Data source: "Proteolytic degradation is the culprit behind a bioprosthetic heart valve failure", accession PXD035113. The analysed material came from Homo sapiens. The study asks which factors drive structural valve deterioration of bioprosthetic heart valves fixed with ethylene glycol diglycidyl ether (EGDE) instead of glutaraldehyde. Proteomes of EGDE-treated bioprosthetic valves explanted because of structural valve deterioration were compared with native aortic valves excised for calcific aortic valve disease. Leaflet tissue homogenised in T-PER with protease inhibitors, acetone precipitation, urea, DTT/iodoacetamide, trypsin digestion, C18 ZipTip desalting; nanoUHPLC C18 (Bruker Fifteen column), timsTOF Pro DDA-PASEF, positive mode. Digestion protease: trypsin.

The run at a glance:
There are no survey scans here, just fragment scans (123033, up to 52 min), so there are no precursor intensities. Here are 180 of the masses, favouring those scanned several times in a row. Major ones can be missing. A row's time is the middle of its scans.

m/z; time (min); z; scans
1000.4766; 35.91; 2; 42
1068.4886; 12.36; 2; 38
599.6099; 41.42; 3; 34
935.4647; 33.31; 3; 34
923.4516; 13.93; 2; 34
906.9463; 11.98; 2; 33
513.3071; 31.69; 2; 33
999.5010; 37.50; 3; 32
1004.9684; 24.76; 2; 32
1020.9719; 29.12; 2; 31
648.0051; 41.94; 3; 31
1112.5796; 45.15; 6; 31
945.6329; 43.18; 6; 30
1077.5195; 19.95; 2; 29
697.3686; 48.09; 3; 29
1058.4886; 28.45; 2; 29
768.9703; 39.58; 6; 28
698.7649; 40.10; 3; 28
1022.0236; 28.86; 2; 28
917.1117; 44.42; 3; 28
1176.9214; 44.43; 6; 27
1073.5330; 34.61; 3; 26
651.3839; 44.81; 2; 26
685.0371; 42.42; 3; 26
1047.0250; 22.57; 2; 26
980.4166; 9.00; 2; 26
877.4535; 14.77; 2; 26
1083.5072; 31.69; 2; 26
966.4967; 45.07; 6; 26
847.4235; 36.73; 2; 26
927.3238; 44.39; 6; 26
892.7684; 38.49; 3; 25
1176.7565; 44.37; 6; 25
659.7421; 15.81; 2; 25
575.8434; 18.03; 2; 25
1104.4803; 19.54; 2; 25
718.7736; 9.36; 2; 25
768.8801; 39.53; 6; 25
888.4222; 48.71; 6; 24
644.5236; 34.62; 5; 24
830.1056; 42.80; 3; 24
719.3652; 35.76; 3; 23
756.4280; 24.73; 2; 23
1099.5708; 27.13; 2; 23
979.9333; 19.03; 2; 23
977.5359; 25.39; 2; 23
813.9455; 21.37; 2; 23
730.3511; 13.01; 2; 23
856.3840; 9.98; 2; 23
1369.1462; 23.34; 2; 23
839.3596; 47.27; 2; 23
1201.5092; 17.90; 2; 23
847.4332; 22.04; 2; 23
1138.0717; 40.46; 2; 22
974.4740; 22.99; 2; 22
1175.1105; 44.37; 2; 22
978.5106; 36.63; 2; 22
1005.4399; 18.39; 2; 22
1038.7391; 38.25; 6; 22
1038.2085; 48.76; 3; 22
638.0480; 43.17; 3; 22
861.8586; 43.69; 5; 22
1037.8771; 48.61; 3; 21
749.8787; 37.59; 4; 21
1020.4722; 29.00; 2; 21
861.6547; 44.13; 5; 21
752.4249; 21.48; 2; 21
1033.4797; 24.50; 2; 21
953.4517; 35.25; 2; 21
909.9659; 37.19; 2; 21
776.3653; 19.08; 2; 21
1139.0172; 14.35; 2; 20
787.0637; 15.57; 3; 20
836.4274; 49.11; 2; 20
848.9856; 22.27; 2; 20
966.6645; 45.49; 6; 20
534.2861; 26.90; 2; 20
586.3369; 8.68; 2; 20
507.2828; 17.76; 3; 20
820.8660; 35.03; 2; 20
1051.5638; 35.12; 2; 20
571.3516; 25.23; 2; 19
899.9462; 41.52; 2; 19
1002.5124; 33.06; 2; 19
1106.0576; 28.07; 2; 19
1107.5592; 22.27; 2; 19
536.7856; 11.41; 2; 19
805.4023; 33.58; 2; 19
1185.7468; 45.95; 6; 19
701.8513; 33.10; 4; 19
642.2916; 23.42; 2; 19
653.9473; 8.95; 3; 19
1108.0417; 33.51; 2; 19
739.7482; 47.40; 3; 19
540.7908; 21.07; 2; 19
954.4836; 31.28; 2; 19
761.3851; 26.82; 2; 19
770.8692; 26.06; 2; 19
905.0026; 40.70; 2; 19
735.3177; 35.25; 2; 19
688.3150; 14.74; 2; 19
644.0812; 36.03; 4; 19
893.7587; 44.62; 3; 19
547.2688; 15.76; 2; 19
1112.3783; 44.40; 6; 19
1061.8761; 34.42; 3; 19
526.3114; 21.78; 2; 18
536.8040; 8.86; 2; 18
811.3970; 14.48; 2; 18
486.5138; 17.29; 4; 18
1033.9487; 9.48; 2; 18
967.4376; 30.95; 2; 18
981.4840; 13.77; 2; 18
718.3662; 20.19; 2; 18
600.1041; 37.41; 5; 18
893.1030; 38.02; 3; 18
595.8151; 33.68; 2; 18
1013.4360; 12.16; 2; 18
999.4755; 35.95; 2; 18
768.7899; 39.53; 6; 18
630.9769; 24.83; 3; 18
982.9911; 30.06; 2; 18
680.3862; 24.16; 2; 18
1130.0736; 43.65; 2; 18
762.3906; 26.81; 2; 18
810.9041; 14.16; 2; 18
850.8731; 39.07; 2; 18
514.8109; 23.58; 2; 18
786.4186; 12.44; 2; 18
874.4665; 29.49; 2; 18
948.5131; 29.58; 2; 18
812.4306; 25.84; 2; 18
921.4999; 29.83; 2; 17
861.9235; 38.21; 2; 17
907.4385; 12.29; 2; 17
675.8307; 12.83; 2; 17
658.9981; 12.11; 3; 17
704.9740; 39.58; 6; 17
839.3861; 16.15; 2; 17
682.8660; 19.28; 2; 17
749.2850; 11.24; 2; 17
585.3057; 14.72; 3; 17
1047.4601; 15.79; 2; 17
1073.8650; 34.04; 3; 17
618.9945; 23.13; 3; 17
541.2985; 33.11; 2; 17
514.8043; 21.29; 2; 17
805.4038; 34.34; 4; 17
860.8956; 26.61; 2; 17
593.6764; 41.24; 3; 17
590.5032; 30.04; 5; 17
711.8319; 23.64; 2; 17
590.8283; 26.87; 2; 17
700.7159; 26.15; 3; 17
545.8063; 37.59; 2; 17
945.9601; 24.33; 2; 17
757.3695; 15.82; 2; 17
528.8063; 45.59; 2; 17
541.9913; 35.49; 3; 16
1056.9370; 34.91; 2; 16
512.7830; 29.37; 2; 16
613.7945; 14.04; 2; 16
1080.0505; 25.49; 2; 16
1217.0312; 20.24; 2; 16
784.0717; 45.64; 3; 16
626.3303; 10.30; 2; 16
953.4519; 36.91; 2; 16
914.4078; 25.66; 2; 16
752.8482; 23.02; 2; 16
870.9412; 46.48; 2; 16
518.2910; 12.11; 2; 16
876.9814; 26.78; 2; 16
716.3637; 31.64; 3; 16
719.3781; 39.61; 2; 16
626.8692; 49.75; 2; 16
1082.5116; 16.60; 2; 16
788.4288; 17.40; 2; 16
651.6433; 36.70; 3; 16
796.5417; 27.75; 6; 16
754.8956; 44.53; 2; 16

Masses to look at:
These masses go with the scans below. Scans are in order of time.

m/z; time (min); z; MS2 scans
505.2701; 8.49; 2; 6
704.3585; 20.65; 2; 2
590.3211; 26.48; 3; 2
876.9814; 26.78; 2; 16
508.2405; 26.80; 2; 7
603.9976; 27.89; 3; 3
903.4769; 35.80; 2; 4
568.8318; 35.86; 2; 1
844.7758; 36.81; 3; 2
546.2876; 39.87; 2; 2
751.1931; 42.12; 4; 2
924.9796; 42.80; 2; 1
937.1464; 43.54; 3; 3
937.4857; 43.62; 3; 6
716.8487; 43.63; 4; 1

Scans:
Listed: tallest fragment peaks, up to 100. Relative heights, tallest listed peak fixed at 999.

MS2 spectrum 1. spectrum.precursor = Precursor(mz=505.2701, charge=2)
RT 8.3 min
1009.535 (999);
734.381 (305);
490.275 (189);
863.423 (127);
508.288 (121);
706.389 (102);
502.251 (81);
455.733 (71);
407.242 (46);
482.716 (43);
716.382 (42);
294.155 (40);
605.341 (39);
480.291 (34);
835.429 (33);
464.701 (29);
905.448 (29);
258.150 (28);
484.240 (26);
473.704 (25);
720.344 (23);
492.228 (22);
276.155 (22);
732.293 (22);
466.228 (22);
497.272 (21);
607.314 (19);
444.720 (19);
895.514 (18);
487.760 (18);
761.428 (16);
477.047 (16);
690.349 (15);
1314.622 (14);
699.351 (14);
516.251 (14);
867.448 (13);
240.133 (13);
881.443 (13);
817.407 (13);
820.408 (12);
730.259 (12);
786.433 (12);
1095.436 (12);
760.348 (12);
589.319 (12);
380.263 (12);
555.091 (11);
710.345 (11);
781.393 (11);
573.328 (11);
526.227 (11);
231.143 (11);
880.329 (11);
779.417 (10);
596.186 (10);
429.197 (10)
Candidates, best first:
1. VH(+57.02)LTPEEK, 0.65
2. (+57.02)-VHLTPEEK, 0.25
Marked peaks for the first candidate:
276.155  y2
294.155  b2
407.242  b3
455.733  y7 2+
480.291  a4
484.240  y4-H2O
490.275  b4-H2O
502.251  y4
508.288  b4
605.341  b5
699.351  y6-NH3
706.389  a6
716.382  y6
734.381  b6
835.429  a7
863.423  b7
1009.535  p

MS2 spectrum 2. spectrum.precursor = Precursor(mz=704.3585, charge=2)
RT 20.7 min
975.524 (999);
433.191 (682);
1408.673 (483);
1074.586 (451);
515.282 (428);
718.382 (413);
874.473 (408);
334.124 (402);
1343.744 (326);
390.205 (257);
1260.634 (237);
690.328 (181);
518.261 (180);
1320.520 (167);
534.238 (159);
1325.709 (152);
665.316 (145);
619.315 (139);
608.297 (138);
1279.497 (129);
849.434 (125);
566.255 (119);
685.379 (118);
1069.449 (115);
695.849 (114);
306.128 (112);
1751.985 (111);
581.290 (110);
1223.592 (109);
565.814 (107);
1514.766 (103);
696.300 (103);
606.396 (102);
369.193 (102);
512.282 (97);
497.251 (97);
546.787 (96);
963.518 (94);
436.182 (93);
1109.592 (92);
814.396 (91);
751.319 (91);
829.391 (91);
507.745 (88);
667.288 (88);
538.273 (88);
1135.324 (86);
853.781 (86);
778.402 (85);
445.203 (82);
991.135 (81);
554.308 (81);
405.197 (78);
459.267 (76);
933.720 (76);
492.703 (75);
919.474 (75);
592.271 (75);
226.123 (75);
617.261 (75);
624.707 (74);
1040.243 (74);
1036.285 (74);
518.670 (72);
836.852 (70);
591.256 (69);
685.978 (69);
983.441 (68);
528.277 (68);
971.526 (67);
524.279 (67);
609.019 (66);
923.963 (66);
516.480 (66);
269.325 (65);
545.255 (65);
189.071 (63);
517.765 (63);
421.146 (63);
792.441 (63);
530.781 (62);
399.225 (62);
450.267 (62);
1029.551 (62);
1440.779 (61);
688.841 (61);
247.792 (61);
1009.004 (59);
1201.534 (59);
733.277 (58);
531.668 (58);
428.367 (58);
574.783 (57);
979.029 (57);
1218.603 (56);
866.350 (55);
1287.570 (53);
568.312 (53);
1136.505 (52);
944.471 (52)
Candidates, best first:
1. M(+15.99)WVTGVVTQGASR, 0.99
Marked peaks:
306.128  a2
334.124  b2
369.193  b3-CH4SO
390.205  y4
405.197  a3
433.191  b3
518.261  y5
534.238  b4
591.256  b5
619.315  y6
690.328  b6
695.849  p-NH3 2+
718.382  y7
874.473  y9
975.524  y10
1074.586  y11

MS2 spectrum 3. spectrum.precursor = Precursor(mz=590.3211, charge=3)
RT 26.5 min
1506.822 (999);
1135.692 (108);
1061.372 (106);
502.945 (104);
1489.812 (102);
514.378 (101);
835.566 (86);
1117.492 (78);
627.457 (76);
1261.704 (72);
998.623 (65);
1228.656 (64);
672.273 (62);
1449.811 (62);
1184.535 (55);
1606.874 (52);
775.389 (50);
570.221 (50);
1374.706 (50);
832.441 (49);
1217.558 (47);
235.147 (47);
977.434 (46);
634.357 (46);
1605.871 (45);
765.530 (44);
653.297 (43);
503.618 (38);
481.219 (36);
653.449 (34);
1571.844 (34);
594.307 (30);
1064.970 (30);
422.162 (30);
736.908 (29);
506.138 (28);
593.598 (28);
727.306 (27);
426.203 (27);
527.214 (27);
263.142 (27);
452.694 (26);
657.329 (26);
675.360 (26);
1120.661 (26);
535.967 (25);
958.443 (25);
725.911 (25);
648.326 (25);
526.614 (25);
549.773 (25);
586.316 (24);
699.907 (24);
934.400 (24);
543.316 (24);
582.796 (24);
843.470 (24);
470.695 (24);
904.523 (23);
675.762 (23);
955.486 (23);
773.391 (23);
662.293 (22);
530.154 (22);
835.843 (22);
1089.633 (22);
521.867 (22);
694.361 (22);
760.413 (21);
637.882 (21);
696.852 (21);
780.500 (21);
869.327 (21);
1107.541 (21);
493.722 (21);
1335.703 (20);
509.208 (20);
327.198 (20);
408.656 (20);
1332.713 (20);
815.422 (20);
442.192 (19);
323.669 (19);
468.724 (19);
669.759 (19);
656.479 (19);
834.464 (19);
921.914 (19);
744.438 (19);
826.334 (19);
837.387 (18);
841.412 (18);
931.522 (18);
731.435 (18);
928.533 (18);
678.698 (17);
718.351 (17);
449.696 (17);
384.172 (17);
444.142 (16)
Candidates, best first: no reliable match

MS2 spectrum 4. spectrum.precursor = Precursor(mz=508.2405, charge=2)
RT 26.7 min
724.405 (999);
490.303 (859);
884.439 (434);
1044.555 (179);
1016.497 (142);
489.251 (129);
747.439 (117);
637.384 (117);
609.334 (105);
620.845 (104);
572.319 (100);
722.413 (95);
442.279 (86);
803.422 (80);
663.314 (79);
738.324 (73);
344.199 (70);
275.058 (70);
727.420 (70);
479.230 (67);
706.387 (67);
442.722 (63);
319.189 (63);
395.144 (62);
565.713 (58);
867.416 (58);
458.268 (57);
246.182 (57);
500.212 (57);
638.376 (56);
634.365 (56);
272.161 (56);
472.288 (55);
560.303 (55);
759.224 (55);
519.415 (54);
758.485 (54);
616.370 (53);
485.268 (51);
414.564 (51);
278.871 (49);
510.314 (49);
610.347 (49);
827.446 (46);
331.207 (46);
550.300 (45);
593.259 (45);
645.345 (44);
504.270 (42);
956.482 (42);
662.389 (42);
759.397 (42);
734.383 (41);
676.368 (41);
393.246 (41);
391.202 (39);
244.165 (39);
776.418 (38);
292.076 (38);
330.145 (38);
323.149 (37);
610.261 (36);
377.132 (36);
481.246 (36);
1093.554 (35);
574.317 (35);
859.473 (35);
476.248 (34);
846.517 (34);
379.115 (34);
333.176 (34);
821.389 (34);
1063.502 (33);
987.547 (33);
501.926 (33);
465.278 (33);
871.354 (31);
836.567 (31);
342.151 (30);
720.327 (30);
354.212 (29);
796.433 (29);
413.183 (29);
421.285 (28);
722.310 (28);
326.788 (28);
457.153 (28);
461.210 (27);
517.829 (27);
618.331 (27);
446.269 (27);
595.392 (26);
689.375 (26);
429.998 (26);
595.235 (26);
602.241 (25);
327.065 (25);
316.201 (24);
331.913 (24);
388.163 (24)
Candidates, best first:
1. MC(+57.02)SFPFVK, 0.99
Marked peaks:
246.182  y2
292.076  b2
319.189  y5 2+
344.199  internal-PFV
379.115  b3
393.246  y3
442.722  y7 2+
479.230  internal-SFPF
490.303  y4
706.387  y6-H2O
724.405  y6
867.416  y7-NH3
884.439  y7

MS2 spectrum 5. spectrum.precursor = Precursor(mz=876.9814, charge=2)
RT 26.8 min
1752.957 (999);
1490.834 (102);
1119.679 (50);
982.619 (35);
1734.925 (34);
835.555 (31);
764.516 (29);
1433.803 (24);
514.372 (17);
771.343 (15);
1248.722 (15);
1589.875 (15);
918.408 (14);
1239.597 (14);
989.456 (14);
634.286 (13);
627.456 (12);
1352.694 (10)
Candidates, best first:
1. YVGGQEHFAHLLILR, 0.99
Marked peaks:
514.372  y4
627.456  y5
634.286  b6
764.516  y6
771.343  b7
835.555  y7
918.408  b8
982.619  y8
989.456  b9
1119.679  y9
1239.597  b11
1248.722  y10
1352.694  b12
1433.803  y12
1490.834  y13
1589.875  y14
1752.957  p

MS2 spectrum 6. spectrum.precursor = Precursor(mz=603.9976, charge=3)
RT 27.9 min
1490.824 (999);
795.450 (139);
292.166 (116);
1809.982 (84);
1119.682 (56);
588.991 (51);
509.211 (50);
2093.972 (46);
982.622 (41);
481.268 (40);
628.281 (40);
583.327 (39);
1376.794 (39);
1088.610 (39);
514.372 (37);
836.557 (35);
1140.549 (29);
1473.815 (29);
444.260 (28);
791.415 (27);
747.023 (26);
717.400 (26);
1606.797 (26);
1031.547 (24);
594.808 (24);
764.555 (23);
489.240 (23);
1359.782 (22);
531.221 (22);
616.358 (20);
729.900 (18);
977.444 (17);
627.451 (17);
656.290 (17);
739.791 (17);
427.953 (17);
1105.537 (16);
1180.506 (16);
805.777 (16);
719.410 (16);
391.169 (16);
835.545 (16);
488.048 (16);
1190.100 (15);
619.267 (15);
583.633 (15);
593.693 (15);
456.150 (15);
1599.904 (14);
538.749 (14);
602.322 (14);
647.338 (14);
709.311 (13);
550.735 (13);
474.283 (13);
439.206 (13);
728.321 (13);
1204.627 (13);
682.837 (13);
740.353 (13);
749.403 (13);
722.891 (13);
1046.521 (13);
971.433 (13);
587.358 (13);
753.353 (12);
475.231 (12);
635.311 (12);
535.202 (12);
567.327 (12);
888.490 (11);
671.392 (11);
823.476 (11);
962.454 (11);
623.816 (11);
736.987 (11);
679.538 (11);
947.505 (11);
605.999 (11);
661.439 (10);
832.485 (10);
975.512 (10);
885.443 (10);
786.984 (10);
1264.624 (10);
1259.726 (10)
Candidates, best first: not identified

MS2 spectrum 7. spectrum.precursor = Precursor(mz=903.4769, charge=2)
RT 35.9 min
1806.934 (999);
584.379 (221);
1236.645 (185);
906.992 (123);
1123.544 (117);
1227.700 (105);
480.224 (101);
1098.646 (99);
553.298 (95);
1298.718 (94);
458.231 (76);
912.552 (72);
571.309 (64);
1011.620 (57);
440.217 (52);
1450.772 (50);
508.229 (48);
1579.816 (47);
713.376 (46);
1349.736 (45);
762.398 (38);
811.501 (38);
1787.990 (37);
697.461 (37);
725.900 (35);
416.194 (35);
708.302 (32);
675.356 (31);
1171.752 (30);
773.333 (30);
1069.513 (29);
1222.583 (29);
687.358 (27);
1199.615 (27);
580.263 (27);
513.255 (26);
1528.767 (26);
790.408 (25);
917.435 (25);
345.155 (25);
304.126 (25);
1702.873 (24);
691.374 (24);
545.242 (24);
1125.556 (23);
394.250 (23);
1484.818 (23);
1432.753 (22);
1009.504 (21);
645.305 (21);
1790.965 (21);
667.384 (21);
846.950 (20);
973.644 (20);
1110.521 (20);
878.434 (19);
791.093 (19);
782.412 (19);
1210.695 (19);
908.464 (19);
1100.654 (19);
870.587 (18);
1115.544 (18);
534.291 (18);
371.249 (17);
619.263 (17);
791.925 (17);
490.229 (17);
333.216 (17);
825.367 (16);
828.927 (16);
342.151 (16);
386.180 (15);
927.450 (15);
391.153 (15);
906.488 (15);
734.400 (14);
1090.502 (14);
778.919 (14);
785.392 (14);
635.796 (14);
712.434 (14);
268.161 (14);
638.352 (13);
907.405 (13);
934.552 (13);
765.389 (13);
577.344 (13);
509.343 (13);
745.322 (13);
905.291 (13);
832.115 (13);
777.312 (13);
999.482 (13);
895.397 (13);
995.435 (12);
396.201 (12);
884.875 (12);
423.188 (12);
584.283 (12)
Candidates, best first:
1. YSAWAESVTNLPQVIK, 0.99
Marked peaks:
304.126  b3-H2O
345.155  internal-SAW
416.194  internal-SAWA
480.224  a4
508.229  b4
584.379  y5
697.461  y6
708.302  b6
734.400  y13-NH3 2+
777.312  b7-H2O
811.501  y7
912.552  y8
995.435  b9
1011.620  y9
1098.646  y10
1222.583  b11
1227.700  y11
1298.718  y12
1484.818  y13
1528.767  b14-H2O

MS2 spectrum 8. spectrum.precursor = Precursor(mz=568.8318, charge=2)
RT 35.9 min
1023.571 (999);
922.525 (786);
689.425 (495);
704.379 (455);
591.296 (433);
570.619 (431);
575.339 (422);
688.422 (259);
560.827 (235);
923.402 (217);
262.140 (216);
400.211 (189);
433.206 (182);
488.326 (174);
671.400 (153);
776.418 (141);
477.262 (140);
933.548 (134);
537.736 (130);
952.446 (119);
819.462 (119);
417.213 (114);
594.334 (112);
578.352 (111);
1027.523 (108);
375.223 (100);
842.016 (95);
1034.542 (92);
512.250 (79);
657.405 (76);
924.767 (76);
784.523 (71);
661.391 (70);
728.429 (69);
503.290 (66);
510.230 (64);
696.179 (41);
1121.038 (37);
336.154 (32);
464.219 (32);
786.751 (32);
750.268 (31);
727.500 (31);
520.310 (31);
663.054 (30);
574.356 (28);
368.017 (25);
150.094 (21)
Candidates, best first:
1. LTSFISLLDK, 0.99
Marked peaks:
262.140  y2
336.154  internal-TSF
375.223  y3
575.339  y5
671.400  y6-NH3
688.422  y6
922.525  y8
1023.571  y9

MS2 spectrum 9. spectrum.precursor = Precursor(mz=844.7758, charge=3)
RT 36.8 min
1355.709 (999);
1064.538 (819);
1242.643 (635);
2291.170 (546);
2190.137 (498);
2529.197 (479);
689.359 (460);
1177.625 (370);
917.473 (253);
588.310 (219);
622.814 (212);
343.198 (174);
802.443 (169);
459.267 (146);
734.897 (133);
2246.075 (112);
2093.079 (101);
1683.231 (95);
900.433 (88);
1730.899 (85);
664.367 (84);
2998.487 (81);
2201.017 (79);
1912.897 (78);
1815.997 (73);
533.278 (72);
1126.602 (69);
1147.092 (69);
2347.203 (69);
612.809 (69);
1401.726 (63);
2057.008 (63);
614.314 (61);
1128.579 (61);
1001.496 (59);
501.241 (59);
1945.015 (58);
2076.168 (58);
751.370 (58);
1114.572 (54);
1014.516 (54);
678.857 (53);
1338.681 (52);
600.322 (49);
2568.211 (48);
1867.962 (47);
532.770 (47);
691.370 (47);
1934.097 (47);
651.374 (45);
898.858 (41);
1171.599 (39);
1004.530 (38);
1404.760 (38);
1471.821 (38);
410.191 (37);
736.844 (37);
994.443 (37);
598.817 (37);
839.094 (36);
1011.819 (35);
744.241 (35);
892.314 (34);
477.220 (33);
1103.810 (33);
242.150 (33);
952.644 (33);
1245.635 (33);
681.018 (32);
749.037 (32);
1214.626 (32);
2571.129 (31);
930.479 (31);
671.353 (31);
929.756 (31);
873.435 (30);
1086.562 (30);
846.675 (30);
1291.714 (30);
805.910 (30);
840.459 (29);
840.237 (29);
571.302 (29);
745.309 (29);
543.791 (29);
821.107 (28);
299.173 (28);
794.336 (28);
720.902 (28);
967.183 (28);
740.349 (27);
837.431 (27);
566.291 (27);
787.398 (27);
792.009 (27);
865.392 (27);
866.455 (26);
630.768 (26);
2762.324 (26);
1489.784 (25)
Candidates, best first:
1. (+57.02)-AITPPHPASQANIIFDITEGNLR, 0.70
Marked peaks:
242.150  b2
299.173  internal-ANI
343.198  b3
459.267  y4
532.770  y9 2+
588.310  y5
612.809  b12-H2O 2+
671.353  y6-H2O
689.359  y6
734.897  b14 2+
802.443  y7
837.431  y15-NH3 2+
839.094  p-NH3 3+
900.433  y8-NH3
917.473  y8
1064.538  y9
1086.562  y20-H2O 2+
1128.579  b11
1177.625  y10
1338.681  b13-NH3
1355.709  b13
1404.760  y12
1730.899  b16
1945.015  b18
2093.079  y19
2190.137  y20
2291.170  y21

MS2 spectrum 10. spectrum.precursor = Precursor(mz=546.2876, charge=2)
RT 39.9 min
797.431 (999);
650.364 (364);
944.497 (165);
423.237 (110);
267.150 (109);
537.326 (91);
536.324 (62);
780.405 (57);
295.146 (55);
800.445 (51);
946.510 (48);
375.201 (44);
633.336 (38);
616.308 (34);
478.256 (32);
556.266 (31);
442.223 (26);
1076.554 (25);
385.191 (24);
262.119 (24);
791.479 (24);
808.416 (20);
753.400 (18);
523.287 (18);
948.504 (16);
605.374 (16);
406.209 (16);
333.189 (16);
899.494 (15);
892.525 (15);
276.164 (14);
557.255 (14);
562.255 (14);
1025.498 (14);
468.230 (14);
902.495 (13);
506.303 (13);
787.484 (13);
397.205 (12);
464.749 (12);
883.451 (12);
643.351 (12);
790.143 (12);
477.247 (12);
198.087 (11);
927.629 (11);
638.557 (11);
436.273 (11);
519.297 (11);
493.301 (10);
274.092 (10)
Candidates, best first:
1. FFFNIFTR, 0.99
Marked peaks:
262.119  internal-FN
267.150  a2
276.164  y2
295.146  b2
375.201  internal-FNI
406.209  y3-NH3
423.237  y3
519.297  y4-NH3
536.324  y4
556.266  b4
633.336  y5-NH3
650.364  y5
780.405  y6-NH3
797.431  y6
944.497  y7

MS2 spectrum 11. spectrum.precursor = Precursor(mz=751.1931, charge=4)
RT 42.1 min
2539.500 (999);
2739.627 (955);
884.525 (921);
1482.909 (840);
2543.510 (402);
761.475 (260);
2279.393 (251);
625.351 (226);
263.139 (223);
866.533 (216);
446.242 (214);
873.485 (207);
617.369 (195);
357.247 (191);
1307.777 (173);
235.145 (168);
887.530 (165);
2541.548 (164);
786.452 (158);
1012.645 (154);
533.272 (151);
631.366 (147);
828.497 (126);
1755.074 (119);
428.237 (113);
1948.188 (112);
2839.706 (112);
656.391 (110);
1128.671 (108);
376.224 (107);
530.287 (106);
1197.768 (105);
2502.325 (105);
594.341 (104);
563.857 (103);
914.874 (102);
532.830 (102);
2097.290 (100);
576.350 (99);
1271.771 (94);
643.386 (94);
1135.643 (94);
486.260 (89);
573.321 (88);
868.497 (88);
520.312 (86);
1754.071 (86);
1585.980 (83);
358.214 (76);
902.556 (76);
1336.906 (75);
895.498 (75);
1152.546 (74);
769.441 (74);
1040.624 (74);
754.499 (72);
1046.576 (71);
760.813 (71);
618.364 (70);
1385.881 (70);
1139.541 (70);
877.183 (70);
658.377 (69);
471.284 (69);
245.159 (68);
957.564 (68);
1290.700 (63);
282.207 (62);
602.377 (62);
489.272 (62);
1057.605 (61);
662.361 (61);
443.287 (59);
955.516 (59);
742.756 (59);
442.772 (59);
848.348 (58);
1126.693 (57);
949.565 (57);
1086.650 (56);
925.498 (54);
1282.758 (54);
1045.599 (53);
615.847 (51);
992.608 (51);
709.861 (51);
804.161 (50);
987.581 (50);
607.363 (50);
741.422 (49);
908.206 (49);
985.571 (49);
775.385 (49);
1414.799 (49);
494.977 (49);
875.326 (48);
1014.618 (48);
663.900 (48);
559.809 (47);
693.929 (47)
Candidates, best first:
1. YVLSPYK(+57.02)LNLVATPLFLKPGIPYPIK, 0.35
Marked peaks:
235.145  a2
263.139  b2
357.247  y3
358.214  b3-H2O
376.224  b3
442.772  y8 2+
446.242  b7-NH3 2+
494.977  y13 3+
520.312  y4
533.272  internal-SPYK(+57.02)
615.847  b10-H2O 2+
617.369  y5
786.452  internal-PYK(+57.02)LNL
884.525  y8
914.874  b24 3+
1385.881  y12
1482.909  y13
1754.071  y16
1755.074  y16 iso1
2279.393  y20
2539.500  y22
2739.627  y24

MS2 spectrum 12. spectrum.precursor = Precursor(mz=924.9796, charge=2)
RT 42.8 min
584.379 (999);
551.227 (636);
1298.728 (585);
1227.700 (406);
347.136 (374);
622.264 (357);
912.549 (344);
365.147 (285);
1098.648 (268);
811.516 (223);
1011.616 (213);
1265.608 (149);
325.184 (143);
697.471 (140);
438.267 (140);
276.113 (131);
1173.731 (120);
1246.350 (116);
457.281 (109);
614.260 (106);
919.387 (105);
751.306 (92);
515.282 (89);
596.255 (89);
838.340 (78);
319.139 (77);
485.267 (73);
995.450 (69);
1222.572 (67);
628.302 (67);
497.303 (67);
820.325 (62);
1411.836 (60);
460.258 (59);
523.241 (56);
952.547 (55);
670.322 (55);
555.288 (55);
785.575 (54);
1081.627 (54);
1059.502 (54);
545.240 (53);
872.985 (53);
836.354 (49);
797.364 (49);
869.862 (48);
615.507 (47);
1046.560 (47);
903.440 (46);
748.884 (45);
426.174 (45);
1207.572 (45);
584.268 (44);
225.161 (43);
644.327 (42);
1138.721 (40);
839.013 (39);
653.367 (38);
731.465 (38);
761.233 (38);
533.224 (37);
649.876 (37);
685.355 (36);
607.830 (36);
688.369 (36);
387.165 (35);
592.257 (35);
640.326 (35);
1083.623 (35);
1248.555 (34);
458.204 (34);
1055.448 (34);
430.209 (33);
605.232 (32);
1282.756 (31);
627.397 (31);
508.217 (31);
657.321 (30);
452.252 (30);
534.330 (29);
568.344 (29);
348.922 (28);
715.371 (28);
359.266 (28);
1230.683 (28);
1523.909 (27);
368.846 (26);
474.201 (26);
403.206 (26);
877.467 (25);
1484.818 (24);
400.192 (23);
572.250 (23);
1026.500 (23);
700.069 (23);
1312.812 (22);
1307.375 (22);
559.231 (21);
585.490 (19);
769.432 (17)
Relative to scan 7, this peptide measures about 43.01 Da heavier. Recurring here: that scan's y6, y7, y8, y9, y10, y11, y12 and y13. Shifted by that mass: that scan's b4 to 551.227, b6 to 751.306.
Candidates, best first:
1. (+43.01)-YSAWAESVTNLPQVIK, 0.90
Marked peaks:
347.136  b3-H2O
359.266  y3
365.147  b3
387.165  internal-WAE
458.204  internal-AWAE
474.201  internal-WAES
497.303  y9-H2O 2+
533.224  b4-H2O
551.227  b4
584.379  y5
622.264  b5
649.876  y12 2+
697.471  y6
751.306  b6
769.432  y14-H2O 2+
811.516  y7
820.325  b7-H2O
838.340  b7
912.549  y8
919.387  b8-H2O
1011.616  y9
1081.627  y10-NH3
1098.648  y10
1227.700  y11
1248.555  b11-NH3
1298.728  y12
1484.818  y13

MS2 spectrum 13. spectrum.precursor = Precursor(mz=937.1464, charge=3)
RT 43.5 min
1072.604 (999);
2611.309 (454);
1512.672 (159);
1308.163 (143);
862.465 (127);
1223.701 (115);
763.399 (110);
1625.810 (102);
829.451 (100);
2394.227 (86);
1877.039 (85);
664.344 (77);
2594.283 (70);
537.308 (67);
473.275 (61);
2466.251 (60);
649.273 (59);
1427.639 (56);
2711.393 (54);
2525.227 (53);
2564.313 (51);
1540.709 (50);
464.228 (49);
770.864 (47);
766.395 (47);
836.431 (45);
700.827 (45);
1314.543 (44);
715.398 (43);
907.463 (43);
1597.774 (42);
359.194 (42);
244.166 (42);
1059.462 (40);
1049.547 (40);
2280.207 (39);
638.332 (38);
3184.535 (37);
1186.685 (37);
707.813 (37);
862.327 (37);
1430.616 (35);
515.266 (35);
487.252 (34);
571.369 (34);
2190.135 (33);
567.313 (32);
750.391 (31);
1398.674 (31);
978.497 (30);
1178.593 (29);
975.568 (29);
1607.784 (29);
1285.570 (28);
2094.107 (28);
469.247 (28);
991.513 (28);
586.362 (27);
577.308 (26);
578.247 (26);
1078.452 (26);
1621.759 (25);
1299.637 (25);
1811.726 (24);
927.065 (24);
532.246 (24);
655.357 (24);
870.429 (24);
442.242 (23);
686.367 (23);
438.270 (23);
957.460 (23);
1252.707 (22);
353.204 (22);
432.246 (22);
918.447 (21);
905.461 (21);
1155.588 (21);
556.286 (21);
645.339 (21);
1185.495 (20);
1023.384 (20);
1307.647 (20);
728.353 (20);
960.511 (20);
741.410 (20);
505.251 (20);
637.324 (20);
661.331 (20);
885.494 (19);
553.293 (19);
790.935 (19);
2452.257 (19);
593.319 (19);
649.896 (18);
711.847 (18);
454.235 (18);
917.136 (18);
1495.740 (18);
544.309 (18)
Candidates, best first:
1. VVSMDEN(-17.03)FHP(+15.99)LNELIPLVYIQDPK, 0.15
2. VVSM(+15.99)DEN(-17.03)FHPLNELIPLVYIQDPK, 0.10
3. VVSMDEN(-17.03)FH(+15.99)PLNELIPLVYIQDPK, 0.05
Marked peaks for the first candidate:
244.166  y2
359.194  y3
454.235  internal-IQDP
469.247  y4-H2O
473.275  internal-PLVY
487.252  y4
532.246  b5
578.247  b10 2+
586.362  internal-PLVYI
649.896  y11 2+
763.399  y6
862.465  y7
975.568  y8
1072.604  y9
2594.283  y22-NH3
2611.309  y22

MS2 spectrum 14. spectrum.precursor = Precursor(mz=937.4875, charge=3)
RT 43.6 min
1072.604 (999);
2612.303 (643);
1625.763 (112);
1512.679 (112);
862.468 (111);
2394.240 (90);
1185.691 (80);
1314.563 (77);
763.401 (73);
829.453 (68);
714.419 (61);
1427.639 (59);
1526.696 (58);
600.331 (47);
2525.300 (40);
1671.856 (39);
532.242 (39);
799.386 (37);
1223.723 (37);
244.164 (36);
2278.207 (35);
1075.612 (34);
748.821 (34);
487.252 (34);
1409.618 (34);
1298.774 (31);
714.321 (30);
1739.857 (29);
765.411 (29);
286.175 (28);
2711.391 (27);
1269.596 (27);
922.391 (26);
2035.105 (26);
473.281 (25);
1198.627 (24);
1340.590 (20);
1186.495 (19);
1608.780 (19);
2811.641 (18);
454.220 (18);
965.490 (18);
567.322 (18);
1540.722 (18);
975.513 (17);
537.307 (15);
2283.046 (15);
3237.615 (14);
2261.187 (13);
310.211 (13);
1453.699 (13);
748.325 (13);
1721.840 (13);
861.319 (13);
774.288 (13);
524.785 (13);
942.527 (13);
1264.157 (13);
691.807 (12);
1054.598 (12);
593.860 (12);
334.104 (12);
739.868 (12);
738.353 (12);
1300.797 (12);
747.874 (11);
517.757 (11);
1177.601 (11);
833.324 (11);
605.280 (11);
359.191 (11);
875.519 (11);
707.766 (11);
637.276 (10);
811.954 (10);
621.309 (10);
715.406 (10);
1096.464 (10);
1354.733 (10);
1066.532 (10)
Candidates, best first:
1. VVSMDENFHPLNELIPLVYIQDPK, 0.99
Marked peaks:
244.164  y2
286.175  b3
310.211  internal-PLV
334.104  internal-SMD
359.191  y3
487.252  y4
532.242  b5
600.331  y5
714.419  y12 2+
748.325  b13-NH3 2+
763.401  y6
862.468  y7
922.391  b8
1054.598  y9-H2O
1072.604  y9
1185.691  y10
1269.596  b11
1298.774  y11
1512.679  b13
1625.763  b14
1721.840  b15-NH3
2261.187  y19-H2O
2394.240  y20
2525.300  y21
2612.303  y22
2711.391  y23

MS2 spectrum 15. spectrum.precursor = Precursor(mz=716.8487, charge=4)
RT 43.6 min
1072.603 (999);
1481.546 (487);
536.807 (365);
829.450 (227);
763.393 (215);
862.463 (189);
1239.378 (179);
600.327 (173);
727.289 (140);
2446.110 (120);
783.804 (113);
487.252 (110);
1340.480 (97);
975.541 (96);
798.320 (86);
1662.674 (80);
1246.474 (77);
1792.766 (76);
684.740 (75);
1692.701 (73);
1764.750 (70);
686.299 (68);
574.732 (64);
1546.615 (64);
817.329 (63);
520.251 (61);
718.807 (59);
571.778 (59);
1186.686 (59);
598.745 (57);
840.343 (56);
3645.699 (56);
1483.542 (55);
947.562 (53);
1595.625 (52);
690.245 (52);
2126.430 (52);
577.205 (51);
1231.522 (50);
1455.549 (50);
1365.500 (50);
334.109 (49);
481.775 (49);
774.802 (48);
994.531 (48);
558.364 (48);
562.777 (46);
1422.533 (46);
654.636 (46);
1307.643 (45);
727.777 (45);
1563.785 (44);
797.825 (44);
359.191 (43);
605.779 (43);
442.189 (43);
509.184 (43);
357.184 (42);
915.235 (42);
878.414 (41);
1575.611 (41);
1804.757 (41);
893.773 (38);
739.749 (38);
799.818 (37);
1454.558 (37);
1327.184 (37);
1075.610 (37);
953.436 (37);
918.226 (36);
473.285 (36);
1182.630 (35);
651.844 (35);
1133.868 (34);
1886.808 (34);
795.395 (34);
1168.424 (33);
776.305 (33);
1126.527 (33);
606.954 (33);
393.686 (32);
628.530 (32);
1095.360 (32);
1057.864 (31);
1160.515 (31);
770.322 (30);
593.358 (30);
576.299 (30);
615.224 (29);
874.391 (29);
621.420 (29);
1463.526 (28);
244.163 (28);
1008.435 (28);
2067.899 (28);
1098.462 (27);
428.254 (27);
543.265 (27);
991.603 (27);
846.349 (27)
Candidates, best first:
1. VVSM(+15.99)DENFHPLNELIPLVYIQDPK with a calcium ion in place of two protons (+37.947 Da) (unlocalised), 0.30
2. VVSMDENFHP(+15.99)LNELIPLVYIQDPK plus a calcium ion in place of two protons (+37.947 Da), site not determined, 0.05
Marked peaks for the first candidate:
244.163  y2
359.191  y3
487.252  y4
536.807  y9 2+
593.358  y10 2+
600.327  y5
763.393  y6
774.802  b13-H2O 2+
783.804  b13 2+
840.343  b14 2+
862.463  y7
975.541  y8
1072.603  y9
1095.360  b9-H2O
1662.674  b14-NH3
1792.766  b15

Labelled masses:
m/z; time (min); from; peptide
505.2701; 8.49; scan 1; VH(+57.02)LTPEEK (site uncertain)
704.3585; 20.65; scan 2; M(+15.99)WVTGVVTQGASR
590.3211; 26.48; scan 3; unknown
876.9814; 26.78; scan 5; YVGGQEHFAHLLILR
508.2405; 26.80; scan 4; MC(+57.02)SFPFVK
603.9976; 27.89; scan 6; unknown
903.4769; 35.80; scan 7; YSAWAESVTNLPQVIK
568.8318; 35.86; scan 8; LTSFISLLDK
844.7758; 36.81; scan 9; (+57.02)-AITPPHPASQANIIFDITEGNLR (uncertain)
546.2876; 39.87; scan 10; FFFNIFTR
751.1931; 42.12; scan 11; YVLSPYK(+57.02)LNLVATPLFLKPGIPYPIK (only a guess)
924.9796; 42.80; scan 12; (+43.01)-YSAWAESVTNLPQVIK
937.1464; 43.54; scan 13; VVSMDEN(-17.03)FHP(+15.99)LNELIPLVYIQDPK (only a guess)
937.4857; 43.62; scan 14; VVSMDENFHPLNELIPLVYIQDPK
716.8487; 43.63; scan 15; VVSM(+15.99)DENFHPLNELIPLVYIQDPK plus a calcium ion in place of two protons (+37.947 Da), site not determined (only a guess)